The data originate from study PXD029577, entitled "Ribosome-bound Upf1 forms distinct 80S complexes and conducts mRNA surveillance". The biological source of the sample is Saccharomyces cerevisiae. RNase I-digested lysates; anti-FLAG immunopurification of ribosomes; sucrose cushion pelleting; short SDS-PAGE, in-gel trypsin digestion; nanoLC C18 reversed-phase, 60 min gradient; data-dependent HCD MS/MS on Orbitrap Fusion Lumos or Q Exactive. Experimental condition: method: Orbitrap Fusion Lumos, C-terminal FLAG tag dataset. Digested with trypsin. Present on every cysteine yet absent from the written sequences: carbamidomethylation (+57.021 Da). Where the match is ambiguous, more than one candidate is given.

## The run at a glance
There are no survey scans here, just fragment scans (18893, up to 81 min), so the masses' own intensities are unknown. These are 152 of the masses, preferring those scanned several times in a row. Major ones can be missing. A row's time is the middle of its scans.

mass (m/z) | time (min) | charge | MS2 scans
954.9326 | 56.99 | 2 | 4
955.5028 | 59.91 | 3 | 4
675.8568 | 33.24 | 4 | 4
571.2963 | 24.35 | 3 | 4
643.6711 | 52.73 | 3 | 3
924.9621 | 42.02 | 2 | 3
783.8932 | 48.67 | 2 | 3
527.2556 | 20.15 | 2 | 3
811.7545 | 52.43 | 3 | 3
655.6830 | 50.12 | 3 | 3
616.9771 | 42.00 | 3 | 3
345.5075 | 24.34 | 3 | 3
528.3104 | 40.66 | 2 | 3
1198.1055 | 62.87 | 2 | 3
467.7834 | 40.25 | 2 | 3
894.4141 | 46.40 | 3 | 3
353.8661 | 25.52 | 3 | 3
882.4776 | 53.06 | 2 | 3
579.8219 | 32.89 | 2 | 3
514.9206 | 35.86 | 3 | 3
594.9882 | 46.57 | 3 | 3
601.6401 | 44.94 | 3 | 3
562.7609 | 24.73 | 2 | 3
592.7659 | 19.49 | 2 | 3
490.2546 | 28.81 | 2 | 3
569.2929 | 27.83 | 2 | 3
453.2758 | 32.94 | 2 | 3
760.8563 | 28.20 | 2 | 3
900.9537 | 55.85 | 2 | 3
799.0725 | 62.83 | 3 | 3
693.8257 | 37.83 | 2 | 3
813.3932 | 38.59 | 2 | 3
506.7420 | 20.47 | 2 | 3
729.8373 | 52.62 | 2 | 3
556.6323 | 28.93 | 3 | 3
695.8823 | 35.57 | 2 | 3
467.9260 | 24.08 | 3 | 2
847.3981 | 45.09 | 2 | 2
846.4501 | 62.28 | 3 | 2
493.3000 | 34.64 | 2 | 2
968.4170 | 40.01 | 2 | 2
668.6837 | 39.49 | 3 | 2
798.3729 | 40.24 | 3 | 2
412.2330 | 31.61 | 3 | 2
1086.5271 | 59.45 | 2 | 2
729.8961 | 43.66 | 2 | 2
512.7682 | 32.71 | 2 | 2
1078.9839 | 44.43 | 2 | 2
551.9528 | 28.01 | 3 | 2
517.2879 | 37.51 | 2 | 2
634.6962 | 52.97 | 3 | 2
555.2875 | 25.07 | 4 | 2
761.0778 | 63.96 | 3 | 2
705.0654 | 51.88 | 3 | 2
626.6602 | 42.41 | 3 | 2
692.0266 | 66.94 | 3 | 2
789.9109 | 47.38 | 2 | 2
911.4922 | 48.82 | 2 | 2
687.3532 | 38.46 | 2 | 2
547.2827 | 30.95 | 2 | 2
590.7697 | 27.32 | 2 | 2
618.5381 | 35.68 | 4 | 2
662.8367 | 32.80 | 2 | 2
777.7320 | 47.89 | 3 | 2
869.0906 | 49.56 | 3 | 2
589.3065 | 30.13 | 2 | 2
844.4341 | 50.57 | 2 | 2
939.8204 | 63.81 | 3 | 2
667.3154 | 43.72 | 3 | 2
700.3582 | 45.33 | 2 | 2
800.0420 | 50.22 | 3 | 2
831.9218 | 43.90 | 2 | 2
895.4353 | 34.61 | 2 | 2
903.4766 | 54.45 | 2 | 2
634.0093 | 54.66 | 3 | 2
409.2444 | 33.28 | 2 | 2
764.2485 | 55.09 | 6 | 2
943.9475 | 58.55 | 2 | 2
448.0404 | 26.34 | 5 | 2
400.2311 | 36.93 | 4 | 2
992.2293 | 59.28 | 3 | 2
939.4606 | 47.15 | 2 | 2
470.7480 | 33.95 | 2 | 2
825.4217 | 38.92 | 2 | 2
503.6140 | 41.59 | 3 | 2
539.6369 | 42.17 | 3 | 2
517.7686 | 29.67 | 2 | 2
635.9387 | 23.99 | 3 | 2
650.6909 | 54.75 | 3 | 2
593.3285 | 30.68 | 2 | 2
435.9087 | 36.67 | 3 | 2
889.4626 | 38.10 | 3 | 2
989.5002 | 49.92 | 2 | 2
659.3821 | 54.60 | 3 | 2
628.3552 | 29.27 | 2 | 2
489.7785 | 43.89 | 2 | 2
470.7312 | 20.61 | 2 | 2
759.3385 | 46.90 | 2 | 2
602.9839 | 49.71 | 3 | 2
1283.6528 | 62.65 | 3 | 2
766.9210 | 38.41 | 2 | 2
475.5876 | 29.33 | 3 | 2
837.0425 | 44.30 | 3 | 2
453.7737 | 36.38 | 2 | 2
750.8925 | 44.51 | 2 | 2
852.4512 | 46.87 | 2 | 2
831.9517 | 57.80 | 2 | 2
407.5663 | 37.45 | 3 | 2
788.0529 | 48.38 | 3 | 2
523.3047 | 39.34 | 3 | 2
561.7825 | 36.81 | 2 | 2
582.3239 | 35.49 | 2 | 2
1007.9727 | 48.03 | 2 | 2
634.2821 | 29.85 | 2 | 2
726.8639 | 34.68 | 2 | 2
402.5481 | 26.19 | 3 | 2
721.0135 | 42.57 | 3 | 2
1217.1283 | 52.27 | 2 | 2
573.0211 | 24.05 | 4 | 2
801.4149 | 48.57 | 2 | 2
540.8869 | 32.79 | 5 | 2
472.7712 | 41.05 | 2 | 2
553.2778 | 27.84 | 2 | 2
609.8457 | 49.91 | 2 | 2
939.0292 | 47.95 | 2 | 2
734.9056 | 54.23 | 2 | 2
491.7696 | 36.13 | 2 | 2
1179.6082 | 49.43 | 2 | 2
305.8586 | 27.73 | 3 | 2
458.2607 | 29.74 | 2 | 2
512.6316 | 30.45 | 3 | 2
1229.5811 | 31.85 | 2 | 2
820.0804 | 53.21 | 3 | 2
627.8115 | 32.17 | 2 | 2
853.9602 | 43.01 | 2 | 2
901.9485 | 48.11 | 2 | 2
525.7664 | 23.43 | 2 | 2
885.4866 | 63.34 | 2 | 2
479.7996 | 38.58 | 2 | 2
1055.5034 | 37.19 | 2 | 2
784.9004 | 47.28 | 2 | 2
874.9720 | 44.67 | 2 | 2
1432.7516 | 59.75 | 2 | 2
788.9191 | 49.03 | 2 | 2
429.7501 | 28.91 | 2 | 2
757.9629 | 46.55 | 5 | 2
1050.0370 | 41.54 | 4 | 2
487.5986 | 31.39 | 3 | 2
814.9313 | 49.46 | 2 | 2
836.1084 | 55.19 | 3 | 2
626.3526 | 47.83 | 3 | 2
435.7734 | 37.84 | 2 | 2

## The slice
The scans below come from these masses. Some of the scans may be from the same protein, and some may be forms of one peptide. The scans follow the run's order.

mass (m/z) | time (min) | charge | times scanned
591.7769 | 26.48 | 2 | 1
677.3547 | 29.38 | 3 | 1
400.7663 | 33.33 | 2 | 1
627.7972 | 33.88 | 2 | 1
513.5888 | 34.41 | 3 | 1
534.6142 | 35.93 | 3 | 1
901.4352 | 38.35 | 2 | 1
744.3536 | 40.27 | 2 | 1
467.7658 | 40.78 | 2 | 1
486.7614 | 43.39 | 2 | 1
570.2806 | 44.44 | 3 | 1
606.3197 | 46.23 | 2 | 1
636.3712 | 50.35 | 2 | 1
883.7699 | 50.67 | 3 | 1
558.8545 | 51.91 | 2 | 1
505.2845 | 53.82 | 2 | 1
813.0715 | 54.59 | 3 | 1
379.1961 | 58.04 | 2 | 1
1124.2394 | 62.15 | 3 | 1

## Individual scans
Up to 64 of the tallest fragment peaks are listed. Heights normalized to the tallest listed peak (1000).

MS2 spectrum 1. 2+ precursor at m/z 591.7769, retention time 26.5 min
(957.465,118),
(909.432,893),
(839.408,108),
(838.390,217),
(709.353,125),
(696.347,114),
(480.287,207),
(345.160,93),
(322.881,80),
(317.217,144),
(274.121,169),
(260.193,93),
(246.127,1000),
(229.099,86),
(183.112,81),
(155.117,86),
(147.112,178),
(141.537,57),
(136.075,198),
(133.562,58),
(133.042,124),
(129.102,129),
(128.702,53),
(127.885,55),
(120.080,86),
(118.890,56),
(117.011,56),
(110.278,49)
Best candidate: CLAENDYGIK
ID confidence: high, 99%
Next best: n/a
Interpreted peaks: 147.112 y1 +K, 260.193 y2 +I, 317.217 y3 +G, 480.287 y4 +Y, 709.353 y6 +ND, 838.390 y7 +E, 909.432 y8 +A, 274.121 b2 +CL, 345.160 b3 +A, 129.102 y1-H2O, 133.042 a1, 246.127 a2, 136.075 imm Y

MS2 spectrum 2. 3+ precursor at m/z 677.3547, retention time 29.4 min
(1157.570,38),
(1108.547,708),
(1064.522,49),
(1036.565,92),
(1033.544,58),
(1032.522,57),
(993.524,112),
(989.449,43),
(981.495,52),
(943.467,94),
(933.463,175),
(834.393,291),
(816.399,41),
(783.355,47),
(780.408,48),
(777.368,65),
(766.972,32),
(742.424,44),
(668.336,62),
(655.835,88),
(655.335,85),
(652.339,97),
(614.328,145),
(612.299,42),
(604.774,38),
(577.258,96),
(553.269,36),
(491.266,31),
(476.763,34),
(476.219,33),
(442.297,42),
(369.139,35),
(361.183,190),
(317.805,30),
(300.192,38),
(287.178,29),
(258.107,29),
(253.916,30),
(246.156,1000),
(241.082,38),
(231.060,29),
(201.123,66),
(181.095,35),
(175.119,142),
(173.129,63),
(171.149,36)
Best candidate: QEGAANKTVVVVGTVTDDAR
ID confidence: high, 99%
Next best: n/a
Interpreted peaks: 175.119 y1 +R, 246.156 y2 +A, 361.183 y3 +D, 181.095 y3²⁺, 577.258 y5 +TD, 777.368 y7 +TV, 834.393 y8 +G, 933.463 y9 +V, 1032.522 y10 +V, 258.107 b2 +QE, 241.082 b2-NH3, 369.139 b4-NH3, 783.355 b8-NH3, 981.495 b10-NH3, 173.129 internal TV-CO, 201.123 internal TV, 231.060 internal DD, 300.192 internal TVV

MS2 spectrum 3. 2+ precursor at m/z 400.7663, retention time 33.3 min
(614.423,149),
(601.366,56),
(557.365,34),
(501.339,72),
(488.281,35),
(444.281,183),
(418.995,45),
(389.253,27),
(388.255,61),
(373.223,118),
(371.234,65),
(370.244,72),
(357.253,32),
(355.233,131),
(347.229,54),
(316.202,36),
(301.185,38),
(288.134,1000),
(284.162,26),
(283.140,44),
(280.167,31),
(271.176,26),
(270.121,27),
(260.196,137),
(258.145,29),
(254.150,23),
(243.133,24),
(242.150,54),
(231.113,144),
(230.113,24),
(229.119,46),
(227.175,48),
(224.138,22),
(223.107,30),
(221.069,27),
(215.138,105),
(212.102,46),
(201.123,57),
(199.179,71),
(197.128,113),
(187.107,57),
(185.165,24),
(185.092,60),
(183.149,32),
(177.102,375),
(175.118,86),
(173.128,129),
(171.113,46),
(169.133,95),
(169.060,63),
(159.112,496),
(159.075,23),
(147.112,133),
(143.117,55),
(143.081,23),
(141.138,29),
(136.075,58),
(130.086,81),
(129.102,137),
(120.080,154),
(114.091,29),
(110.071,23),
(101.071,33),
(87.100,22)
Best candidate: SVLIQLK
ID confidence: high, 99%
Next best: n/a
Interpreted peaks: 147.112 y1 +K, 260.196 y2 +L, 388.255 y3 +Q, 501.339 y4 +I, 614.423 y5 +L, 357.253 y6²⁺ +V, 187.107 b2 +SV, 129.102 y1-H2O, 130.086 y1-NH3, 370.244 y3-H2O, 159.112 a2, 355.233 internal LIQ, 101.071 imm Q

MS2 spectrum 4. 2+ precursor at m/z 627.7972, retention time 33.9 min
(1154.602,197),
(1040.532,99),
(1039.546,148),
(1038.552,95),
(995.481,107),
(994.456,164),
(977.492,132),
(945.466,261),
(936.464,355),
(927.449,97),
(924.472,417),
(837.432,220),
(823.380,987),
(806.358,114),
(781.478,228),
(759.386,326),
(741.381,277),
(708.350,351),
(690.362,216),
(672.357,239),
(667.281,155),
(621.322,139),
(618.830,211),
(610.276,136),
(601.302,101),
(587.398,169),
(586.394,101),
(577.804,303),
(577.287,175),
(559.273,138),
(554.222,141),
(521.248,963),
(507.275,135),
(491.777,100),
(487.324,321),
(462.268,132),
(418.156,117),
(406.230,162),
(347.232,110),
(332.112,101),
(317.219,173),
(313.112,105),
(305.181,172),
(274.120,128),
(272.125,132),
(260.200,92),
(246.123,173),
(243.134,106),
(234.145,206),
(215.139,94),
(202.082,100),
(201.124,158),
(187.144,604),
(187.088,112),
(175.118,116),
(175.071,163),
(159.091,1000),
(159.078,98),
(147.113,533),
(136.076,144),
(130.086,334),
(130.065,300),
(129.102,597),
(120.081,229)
Best candidate: DSQSFLDDTVK
ID confidence: high, 99%
Next best: n/a
Interpreted peaks: 147.113 y1 +K, 347.232 y3 +TV, 577.287 y5 +DD, 690.362 y6 +L, 837.432 y7 +F, 924.472 y8 +S, 418.156 b4, 129.102 y1-H2O, 130.086 y1-NH3, 559.273 y5-H2O, 672.357 y6-H2O, 313.112 b3-H2O, 175.071 a2, 120.081 imm F
Further peaks fit a co-eluting peptide: KAEETISWLDSNTTASK, 3+, precursor 627.65. Ions: 234.145 y2, 305.181 y3, 406.230 y4, 507.275 y5, 621.322 y6, 708.350 y7, 759.386 b7, 823.380 y8, 936.464 y9, 945.466 b8

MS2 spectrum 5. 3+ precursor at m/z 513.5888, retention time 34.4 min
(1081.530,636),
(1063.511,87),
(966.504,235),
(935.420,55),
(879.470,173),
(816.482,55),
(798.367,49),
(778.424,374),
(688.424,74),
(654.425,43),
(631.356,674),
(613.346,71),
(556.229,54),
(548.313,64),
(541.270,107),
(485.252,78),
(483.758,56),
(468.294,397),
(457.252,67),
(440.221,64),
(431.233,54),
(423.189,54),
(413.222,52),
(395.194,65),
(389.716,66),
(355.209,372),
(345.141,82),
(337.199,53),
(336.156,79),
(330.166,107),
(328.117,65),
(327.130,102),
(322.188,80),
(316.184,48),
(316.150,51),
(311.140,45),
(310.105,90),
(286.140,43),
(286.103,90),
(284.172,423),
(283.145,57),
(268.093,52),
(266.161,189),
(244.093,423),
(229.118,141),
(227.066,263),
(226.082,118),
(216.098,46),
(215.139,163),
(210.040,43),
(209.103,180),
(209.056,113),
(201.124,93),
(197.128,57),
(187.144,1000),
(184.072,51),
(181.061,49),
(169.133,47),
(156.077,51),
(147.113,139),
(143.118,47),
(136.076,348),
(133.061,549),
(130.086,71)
Best candidate: DQTIDSTFYLAHK
ID confidence: high, 99%
Next best: n/a
Interpreted peaks: 147.113 y1 +K, 284.172 y2 +H, 355.209 y3 +A, 468.294 y4 +L, 631.356 y5 +Y, 316.184 y5²⁺, 778.424 y6 +F, 389.716 y6²⁺, 879.470 y7 +T, 966.504 y8 +S, 483.758 y8²⁺, 1081.530 y9 +D, 541.270 y9²⁺, 244.093 b2 +DQ, 345.141 b3 +T, 130.086 y1-NH3, 266.161 y2-H2O, 337.199 y3-H2O, 431.233 y7-H2O²⁺, 226.082 b2-H2O, 227.066 b2-NH3, 327.130 b3-H2O, 328.117 b3-NH3, 556.229 b5-NH3, 216.098 a2, 187.144 internal TI-CO, 197.128 internal TI-H2O, 201.124 internal ID-CO, 209.103 internal AH, 215.139 internal TI, 229.118 internal ID, 283.145 internal FY-CO, 311.140 internal FY, 316.150 internal IDS, 322.188 internal LAH, 330.166 internal TID, 336.156 internal STF, 485.252 internal YLAH, 136.076 imm Y

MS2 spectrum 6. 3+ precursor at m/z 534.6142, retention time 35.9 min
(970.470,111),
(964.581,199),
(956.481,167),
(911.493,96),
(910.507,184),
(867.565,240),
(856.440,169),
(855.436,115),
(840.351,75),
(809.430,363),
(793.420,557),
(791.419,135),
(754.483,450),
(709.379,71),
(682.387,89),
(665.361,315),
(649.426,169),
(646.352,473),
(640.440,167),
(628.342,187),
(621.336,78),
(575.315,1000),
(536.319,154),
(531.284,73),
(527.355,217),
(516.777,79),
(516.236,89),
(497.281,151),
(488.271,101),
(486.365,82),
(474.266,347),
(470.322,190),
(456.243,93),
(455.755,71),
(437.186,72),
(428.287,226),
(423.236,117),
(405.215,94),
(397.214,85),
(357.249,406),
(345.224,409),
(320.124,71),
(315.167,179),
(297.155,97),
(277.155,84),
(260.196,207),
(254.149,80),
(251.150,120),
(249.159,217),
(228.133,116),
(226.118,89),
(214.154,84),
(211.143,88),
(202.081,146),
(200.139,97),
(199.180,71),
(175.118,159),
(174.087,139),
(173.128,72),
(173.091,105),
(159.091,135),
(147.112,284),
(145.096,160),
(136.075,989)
Best candidate: TALHLEQYATEGLR
ID confidence: high, 99%
Next best: n/a
Interpreted peaks: 175.118 y1 +R, 345.224 y3 +GL, 474.266 y4 +E, 575.315 y5 +T, 646.352 y6 +A, 405.215 y7²⁺ +Y, 173.091 b2 +TA, 423.236 b4 +LH, 536.319 b5 +L, 665.361 b6 +E, 793.420 b7 +Q, 397.214 b7²⁺, 956.481 b8 +Y, 628.342 y6-H2O, 315.167 y6-NH3²⁺, 145.096 a2, 251.150 internal LH, 136.075 imm Y

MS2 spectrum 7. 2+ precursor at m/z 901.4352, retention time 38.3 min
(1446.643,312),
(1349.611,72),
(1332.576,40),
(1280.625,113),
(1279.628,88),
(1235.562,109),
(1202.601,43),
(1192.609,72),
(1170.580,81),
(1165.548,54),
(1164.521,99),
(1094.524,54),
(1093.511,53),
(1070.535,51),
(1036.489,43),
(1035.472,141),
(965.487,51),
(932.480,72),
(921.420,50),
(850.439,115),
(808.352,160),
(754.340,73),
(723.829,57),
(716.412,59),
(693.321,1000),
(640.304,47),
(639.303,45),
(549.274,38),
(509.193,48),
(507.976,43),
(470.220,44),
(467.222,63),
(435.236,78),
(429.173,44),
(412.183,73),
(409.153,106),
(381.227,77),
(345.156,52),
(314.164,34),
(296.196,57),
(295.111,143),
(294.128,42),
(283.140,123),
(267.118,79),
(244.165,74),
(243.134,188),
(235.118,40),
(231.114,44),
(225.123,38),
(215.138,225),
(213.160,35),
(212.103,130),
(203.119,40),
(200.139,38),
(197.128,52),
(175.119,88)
Best candidate: ELIPNAENIDPEYER
ID confidence: high, 99%
Next best: n/a
Interpreted peaks: 175.119 y1 +R, 467.222 y3 +YE, 693.321 y5 +PE, 808.352 y6 +D, 921.420 y7 +I, 1035.472 y8 +N, 1164.521 y9 +E, 1235.562 y10 +A, 1349.611 y11 +N, 1446.643 y12 +P, 723.829 y12²⁺, 243.134 b2 +EL, 1332.576 y11-NH3, 225.123 b2-H2O, 215.138 a2, 212.103 internal PN, 283.140 internal PNA, 412.183 internal PNAE, 429.173 internal NAEN

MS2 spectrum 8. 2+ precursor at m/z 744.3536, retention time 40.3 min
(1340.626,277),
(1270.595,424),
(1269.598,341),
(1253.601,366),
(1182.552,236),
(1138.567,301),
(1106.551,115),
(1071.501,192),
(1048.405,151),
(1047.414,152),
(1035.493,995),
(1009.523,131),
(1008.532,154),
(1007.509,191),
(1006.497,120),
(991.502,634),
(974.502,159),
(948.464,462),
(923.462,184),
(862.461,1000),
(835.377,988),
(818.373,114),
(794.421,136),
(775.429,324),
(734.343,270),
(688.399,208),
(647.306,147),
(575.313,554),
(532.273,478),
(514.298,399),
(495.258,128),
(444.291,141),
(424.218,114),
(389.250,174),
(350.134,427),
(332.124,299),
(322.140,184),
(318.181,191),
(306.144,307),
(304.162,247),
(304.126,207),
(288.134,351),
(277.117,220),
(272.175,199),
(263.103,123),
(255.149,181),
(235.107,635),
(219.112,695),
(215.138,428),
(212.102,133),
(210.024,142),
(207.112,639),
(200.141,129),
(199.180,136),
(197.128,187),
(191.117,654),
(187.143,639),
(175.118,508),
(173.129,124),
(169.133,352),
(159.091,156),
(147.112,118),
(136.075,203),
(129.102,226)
Best candidate: FSDFESSIGETIR
ID confidence: high, 99%
Next best: n/a
Interpreted peaks: 175.118 y1 +R, 389.250 y3 +TI, 575.313 y5 +GE, 688.399 y6 +I, 775.429 y7 +S, 862.461 y8 +S, 991.502 y9 +E, 1138.567 y10 +F, 1253.601 y11 +D, 1340.626 y12 +S, 235.107 b2 +FS, 350.134 b3 +D, 332.124 b3-H2O, 207.112 a2, 322.140 a3

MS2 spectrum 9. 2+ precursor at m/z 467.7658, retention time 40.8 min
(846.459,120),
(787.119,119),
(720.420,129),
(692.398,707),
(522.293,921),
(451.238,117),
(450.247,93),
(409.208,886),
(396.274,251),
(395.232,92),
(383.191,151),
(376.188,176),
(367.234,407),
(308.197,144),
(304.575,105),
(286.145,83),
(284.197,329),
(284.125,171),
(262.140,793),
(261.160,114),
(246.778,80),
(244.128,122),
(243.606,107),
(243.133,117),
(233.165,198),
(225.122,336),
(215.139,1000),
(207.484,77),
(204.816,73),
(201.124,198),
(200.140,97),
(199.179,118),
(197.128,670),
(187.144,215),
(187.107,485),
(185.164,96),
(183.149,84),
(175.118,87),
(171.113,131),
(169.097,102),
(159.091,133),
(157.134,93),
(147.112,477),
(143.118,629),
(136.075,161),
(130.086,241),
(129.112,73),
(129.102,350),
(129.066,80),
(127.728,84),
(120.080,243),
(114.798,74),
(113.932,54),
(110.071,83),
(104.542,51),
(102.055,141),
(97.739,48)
Best candidate: ELGIIFDK
ID confidence: high, 99%
Next best: n/a
Interpreted peaks: 147.112 y1 +K, 262.140 y2 +D, 409.208 y3 +F, 522.293 y4 +I, 692.398 y6 +GI, 243.133 b2 +EL, 129.102 y1-H2O, 130.086 y1-NH3, 244.128 y2-H2O, 225.122 b2-H2O, 395.232 b4-H2O, 102.055 a1, 215.139 a2, 143.118 internal LG-CO, 171.113 internal LG, 233.165 internal IF-CO, 261.160 internal IF, 284.197 internal LGI, 376.188 internal IFD, 120.080 imm F

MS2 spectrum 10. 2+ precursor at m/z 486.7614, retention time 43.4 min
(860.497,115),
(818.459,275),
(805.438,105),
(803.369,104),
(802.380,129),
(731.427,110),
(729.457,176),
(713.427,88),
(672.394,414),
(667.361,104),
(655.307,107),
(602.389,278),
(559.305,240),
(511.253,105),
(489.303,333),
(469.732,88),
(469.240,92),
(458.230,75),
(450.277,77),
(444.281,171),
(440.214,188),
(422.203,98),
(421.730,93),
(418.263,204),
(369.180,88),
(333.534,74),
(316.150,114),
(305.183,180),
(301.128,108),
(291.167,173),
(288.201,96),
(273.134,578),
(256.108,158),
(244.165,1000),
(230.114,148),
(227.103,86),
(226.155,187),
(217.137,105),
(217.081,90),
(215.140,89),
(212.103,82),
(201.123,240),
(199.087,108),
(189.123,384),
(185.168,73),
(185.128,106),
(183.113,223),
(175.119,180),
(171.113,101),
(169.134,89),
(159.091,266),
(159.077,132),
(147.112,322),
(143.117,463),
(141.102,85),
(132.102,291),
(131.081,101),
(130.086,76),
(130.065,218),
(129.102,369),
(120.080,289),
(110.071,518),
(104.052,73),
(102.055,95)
Best candidate: NWLDSLPK
ID confidence: high, 99%
Next best: n/a
Interpreted peaks: 147.112 y1 +K, 244.165 y2 +P, 444.281 y4 +SL, 559.305 y5 +D, 672.394 y6 +L, 301.128 b2 +NW, 129.102 y1-H2O, 130.086 y1-NH3, 226.155 y2-H2O, 273.134 a2, 316.150 internal LDS, 159.091 imm W
Further peaks fit a co-eluting peptide: EVASAALSELALGTK, 3+, precursor 487.27. Ions: 305.183 y3, 418.263 y4, 489.303 y5, 602.389 y6, 731.427 y7, 818.459 y8

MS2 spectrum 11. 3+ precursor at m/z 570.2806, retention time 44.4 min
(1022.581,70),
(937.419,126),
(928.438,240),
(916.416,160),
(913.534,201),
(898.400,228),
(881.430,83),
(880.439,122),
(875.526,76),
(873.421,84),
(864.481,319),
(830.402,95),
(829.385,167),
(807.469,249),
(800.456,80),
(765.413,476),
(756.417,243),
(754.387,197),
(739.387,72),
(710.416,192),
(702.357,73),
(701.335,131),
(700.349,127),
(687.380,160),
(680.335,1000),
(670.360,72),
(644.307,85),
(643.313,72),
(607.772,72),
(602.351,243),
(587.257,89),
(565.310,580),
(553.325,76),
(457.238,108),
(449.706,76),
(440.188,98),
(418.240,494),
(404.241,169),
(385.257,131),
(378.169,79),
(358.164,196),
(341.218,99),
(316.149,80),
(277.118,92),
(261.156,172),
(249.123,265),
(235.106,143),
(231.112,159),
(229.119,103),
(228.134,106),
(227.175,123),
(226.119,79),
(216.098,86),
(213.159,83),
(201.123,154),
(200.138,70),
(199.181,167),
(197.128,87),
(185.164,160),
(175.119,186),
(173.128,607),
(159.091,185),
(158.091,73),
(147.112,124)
Best candidate: SQHSFLESIDFGSVR
ID confidence: high, 99%
Next best: n/a
Interpreted peaks: 175.119 y1 +R, 418.240 y4 +GSV, 565.310 y5 +F, 680.335 y6 +D, 216.098 b2 +SQ, 440.188 b4 +HS, 587.257 b5 +F, 829.385 b7 +LE, 916.416 b8 +S, 158.091 y1-NH3, 898.400 b8-H2O, 449.706 b8-H2O²⁺, 316.149 internal SID

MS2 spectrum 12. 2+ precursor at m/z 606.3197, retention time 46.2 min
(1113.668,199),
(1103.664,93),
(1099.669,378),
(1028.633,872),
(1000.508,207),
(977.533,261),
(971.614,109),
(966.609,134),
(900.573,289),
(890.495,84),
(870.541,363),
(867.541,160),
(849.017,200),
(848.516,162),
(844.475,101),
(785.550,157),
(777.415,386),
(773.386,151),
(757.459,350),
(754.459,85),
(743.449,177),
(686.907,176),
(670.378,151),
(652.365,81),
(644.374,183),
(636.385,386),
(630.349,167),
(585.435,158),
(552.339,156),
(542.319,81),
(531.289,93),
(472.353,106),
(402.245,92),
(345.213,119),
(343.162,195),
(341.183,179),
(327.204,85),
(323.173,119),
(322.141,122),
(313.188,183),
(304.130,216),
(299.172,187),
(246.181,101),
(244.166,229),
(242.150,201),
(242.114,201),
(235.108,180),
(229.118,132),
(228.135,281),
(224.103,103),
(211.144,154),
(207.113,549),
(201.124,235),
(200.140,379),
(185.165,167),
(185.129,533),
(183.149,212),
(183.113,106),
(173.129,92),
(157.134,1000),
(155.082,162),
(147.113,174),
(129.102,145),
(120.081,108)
Best candidate: SFSIFASDLPK
ID confidence: high, 99%
Next best: n/a
Interpreted peaks: 147.113 y1 +K, 244.166 y2 +P, 630.349 y6, 777.415 y7 +F, 890.495 y8 +I, 977.533 y9 +S, 235.108 b2 +SF, 322.141 b3 +S, 129.102 y1-H2O, 304.130 b3-H2O, 207.113 a2, 120.081 imm F
Further peaks fit a co-eluting peptide: LAGADTVLLIVK, 2+, precursor 606.88. Ions: 185.129 b2, 242.150 b3, 246.181 y2, 313.188 b4, 472.353 y4, 585.435 y5, 785.550 y7, 900.573 y8, 971.614 y9, 1028.633 y10, 1099.669 y11

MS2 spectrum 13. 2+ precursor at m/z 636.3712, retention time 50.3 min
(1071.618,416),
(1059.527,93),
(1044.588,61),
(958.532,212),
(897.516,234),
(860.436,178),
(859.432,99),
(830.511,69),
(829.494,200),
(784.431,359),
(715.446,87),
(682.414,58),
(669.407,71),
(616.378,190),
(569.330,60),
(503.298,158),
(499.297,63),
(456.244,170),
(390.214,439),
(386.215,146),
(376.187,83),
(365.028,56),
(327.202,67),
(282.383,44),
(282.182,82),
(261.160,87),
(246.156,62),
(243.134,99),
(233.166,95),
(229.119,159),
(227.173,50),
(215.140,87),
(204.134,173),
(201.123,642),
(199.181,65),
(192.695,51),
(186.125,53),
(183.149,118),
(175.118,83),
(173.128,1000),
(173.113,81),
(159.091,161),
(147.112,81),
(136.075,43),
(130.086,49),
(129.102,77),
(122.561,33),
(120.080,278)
Best candidate: TVLENVLIWGK
ID confidence: high, 99%
Next best: n/a
Interpreted peaks: 147.112 y1 +K, 204.134 y2 +G, 390.214 y3 +W, 503.298 y4 +I, 616.378 y5 +L, 715.446 y6 +V, 829.494 y7 +N, 958.532 y8 +E, 1071.618 y9 +L, 201.123 b2 +TV, 129.102 y1-H2O, 130.086 y1-NH3, 186.125 y2-H2O, 173.128 a2, 199.181 internal LI-CO, 215.140 internal LE-CO, 227.173 internal LI, 243.134 internal LE, 327.202 internal NVL, 456.244 internal VLEN, 159.091 imm W

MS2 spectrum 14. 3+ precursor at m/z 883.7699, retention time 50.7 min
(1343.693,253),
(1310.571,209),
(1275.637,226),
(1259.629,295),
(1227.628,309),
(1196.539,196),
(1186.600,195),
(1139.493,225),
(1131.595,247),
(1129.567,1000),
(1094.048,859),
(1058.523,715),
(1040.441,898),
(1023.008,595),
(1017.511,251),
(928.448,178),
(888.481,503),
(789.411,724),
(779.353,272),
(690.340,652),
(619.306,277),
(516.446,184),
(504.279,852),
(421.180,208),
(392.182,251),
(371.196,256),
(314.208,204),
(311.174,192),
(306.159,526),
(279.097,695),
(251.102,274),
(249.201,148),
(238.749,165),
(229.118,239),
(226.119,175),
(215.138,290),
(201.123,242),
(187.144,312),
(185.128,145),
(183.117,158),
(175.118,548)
Best candidate: YDIAAASLANREDELEVVADSIER
ID confidence: high, 99%
Next best: n/a
Interpreted peaks: 175.118 y1 +R, 504.279 y4 +SIE, 619.306 y5 +D, 690.340 y6 +A, 789.411 y7 +V, 888.481 y8 +V, 1017.511 y9 +E, 1259.629 y11 +EL, 1023.008 y18²⁺, 1058.523 y19²⁺ +A, 1094.048 y20²⁺ +A, 1129.567 y21²⁺ +A, 279.097 b2 +YD, 392.182 b3 +I, 1275.637 b12, 251.102 a2, 185.128 internal IA, 201.123 internal SL, 229.118 internal DI

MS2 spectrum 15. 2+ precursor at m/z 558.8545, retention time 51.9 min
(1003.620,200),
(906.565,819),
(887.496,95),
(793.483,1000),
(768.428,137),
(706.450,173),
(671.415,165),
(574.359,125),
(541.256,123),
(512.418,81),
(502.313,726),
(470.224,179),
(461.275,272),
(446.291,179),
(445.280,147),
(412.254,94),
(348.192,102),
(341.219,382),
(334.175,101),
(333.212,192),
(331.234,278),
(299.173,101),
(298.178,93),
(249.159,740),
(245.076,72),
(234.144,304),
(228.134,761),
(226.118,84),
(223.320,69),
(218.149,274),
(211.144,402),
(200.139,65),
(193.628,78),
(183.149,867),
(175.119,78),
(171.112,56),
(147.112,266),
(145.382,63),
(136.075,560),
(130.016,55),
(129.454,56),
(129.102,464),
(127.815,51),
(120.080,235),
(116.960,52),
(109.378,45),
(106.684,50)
Best candidate: LPLSFLIVSK
ID confidence: high, 99%
Next best: n/a
Interpreted peaks: 147.112 y1 +K, 234.144 y2 +S, 333.212 y3 +V, 446.291 y4 +I, 706.450 y6 +FL, 793.483 y7 +S, 906.565 y8 +L, 1003.620 y9 +P, 502.313 y9²⁺, 211.144 b2 +LP, 671.415 b6, 129.102 y1-H2O, 445.280 y8-NH3²⁺, 183.149 a2, 298.178 internal PLS, 348.192 internal LSF, 461.275 internal LSFL, 120.080 imm F

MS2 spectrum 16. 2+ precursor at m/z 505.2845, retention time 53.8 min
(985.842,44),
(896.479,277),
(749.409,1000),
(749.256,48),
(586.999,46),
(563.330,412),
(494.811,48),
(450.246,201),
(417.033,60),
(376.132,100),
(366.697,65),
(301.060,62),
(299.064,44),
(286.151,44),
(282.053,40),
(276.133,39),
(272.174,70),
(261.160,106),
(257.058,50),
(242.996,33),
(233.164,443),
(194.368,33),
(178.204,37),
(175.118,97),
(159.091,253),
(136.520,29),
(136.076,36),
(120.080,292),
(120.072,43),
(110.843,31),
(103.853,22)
Best candidate: IFWLFQR
ID confidence: high, 99%
Next best: n/a
Interpreted peaks: 175.118 y1 +R, 450.246 y3 +FQ, 563.330 y4 +L, 749.409 y5 +W, 896.479 y6 +F, 261.160 b2 +IF, 286.151 y2-NH3, 366.697 y5-NH3²⁺, 233.164 a2, 276.133 internal FQ, 120.080 imm F, 159.091 imm W

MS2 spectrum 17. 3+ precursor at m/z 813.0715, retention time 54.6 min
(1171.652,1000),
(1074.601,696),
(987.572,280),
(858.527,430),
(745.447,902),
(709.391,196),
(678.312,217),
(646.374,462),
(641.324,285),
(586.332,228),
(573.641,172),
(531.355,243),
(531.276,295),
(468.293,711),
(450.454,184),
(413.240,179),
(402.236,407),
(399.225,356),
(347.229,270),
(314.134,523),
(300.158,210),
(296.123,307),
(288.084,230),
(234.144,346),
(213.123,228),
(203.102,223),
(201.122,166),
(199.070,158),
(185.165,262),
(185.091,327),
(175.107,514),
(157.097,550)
Best candidate: TTGDDVKEFGSEPSEIVDALLSK
ID confidence: fairly high, 90%
Next best: n/a
Interpreted peaks: 234.144 y2 +SK, 347.229 y3 +L, 531.355 y5 +AL, 646.374 y6 +D, 745.447 y7 +V, 858.527 y8 +I, 987.572 y9 +E, 1074.601 y10 +S, 1171.652 y11 +P, 586.332 y11²⁺, 203.102 b2 +TT, 185.091 b2-H2O, 175.107 a2, 201.122 internal LS, 288.084 internal GDD, 296.123 internal SEP-H2O, 314.134 internal SEP, 399.225 internal IVDA, 413.240 internal DALL

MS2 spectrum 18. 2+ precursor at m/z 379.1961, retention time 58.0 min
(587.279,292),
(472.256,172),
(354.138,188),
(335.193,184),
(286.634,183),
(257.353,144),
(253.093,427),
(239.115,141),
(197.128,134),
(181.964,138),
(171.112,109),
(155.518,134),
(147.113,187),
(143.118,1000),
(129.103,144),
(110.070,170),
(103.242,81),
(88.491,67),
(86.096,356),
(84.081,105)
Best candidate: GIDHTSK
ID confidence: high, 99%
Next best: n/a
Interpreted peaks: 147.113 y1 +K, 335.193 y3 +TS, 472.256 y4 +H, 587.279 y5 +D, 171.112 b2 +GI, 129.103 y1-H2O, 143.118 a2, 239.115 internal HT, 253.093 internal DH, 354.138 internal DHT, 84.081 imm K-NH3, 86.096 imm L/I, 110.070 imm H

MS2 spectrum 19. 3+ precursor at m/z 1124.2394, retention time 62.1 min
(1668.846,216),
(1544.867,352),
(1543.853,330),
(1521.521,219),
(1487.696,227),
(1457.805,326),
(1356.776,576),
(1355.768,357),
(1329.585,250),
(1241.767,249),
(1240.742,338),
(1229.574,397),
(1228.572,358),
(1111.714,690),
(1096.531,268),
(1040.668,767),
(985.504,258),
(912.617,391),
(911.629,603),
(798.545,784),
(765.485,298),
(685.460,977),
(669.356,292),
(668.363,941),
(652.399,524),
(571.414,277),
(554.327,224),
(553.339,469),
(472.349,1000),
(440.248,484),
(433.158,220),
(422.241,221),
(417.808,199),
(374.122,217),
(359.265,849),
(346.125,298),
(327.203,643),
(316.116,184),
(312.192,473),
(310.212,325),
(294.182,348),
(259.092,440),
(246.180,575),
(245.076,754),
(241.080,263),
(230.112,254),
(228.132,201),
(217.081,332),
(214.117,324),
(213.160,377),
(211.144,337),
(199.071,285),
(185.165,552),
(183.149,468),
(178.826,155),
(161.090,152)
Best candidate: VLPLTQLDSTQEDEEESTDEAELINVLLVK
ID confidence: high, 99%
Next best: n/a
Interpreted peaks: 246.180 y2 +VK, 359.265 y3 +L, 472.349 y4 +L, 571.414 y5 +V, 685.460 y6 +N, 798.545 y7 +I, 911.629 y8 +L, 1040.668 y9 +E, 1111.714 y10 +A, 1240.742 y11 +E, 1355.768 y12 +D, 1543.853 y14 +ST, 213.160 b2 +VL, 310.212 b3 +P, 652.399 b6 +LTQ, 765.485 b7 +L, 185.165 a2, 183.149 internal LP-CO, 199.071 internal ES-H2O, 211.144 internal LP, 214.117 internal NV, 217.081 internal ES, 228.132 internal IN, 230.112 internal TQ, 241.080 internal EE-H2O, 245.076 internal ED, 259.092 internal EE, 294.182 internal PLT-H2O, 312.192 internal PLT, 327.203 internal INV, 346.125 internal EES, 374.122 internal EDE, 433.158 internal ESTD, 440.248 internal PLTQ, 668.363 internal PLTQLD, 1356.776 y12+i, 1544.867 y14+i

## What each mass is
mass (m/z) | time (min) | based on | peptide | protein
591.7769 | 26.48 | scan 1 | CLAENDYGIK | SNO1
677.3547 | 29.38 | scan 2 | QEGAANKTVVVVGTVTDDAR | RPL18B
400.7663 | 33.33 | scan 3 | SVLIQLK | ASG1
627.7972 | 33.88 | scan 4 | DSQSFLDDTVK | ASG1
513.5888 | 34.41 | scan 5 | DQTIDSTFYLAHK | NSG2
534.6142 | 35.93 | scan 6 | TALHLEQYATEGLR | DNF1
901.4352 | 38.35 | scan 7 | ELIPNAENIDPEYER | ASG1
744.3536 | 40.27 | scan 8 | FSDFESSIGETIR | SYF1
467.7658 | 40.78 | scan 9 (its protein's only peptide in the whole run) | ELGIIFDK | CDC45 (rests on one peptide)
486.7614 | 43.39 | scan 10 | NWLDSLPK | ASG1
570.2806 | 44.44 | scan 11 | SQHSFLESIDFGSVR | CUL3
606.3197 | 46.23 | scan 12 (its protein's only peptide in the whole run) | SFSIFASDLPK | BRO1 (rests on one peptide)
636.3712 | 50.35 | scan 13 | TVLENVLIWGK | CUL3
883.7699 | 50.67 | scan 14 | YDIAAASLANREDELEVVADSIER | DNF1
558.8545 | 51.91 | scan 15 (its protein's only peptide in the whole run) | LPLSFLIVSK | CAF130 (rests on one peptide)
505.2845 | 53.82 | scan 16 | IFWLFQR | SYF1
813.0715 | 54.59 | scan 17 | TTGDDVKEFGSEPSEIVDALLSK | DNF1
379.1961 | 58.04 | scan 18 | GIDHTSK | RPL18B
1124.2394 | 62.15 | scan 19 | VLPLTQLDSTQEDEEESTDEAELINVLLVK | SYF1

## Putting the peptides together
- Scans 2 and 18: 2 peptides of Large ribosomal subunit protein eL18B (RPL18B, P0CX50). These scans cover residues 2-8 and 73-92 of its 186 residues.
- Scans 3, 4, 7 and 10: 4 peptides of Activator of stress genes 1 (ASG1, P40467). These scans cover residues 165-175, 502-524 and 636-642 of its 964 residues.
- Scans 6, 14 and 17: 3 peptides of Phospholipid-transporting ATPase DNF1 (DNF1, P32660). These scans cover residues 896-909, 930-953 and 1017-1039 of its 1571 residues.
- Scans 8, 16 and 19: 3 peptides of Pre-mRNA-splicing factor SYF1 (SYF1, Q04048). These scans cover residues 93-99, 159-188 and 748-760 of its 859 residues.
- Scans 11 and 13: 2 peptides of Cullin-3 (CUL3, P53202). These scans cover residues 254-264 and 342-356 of its 744 residues.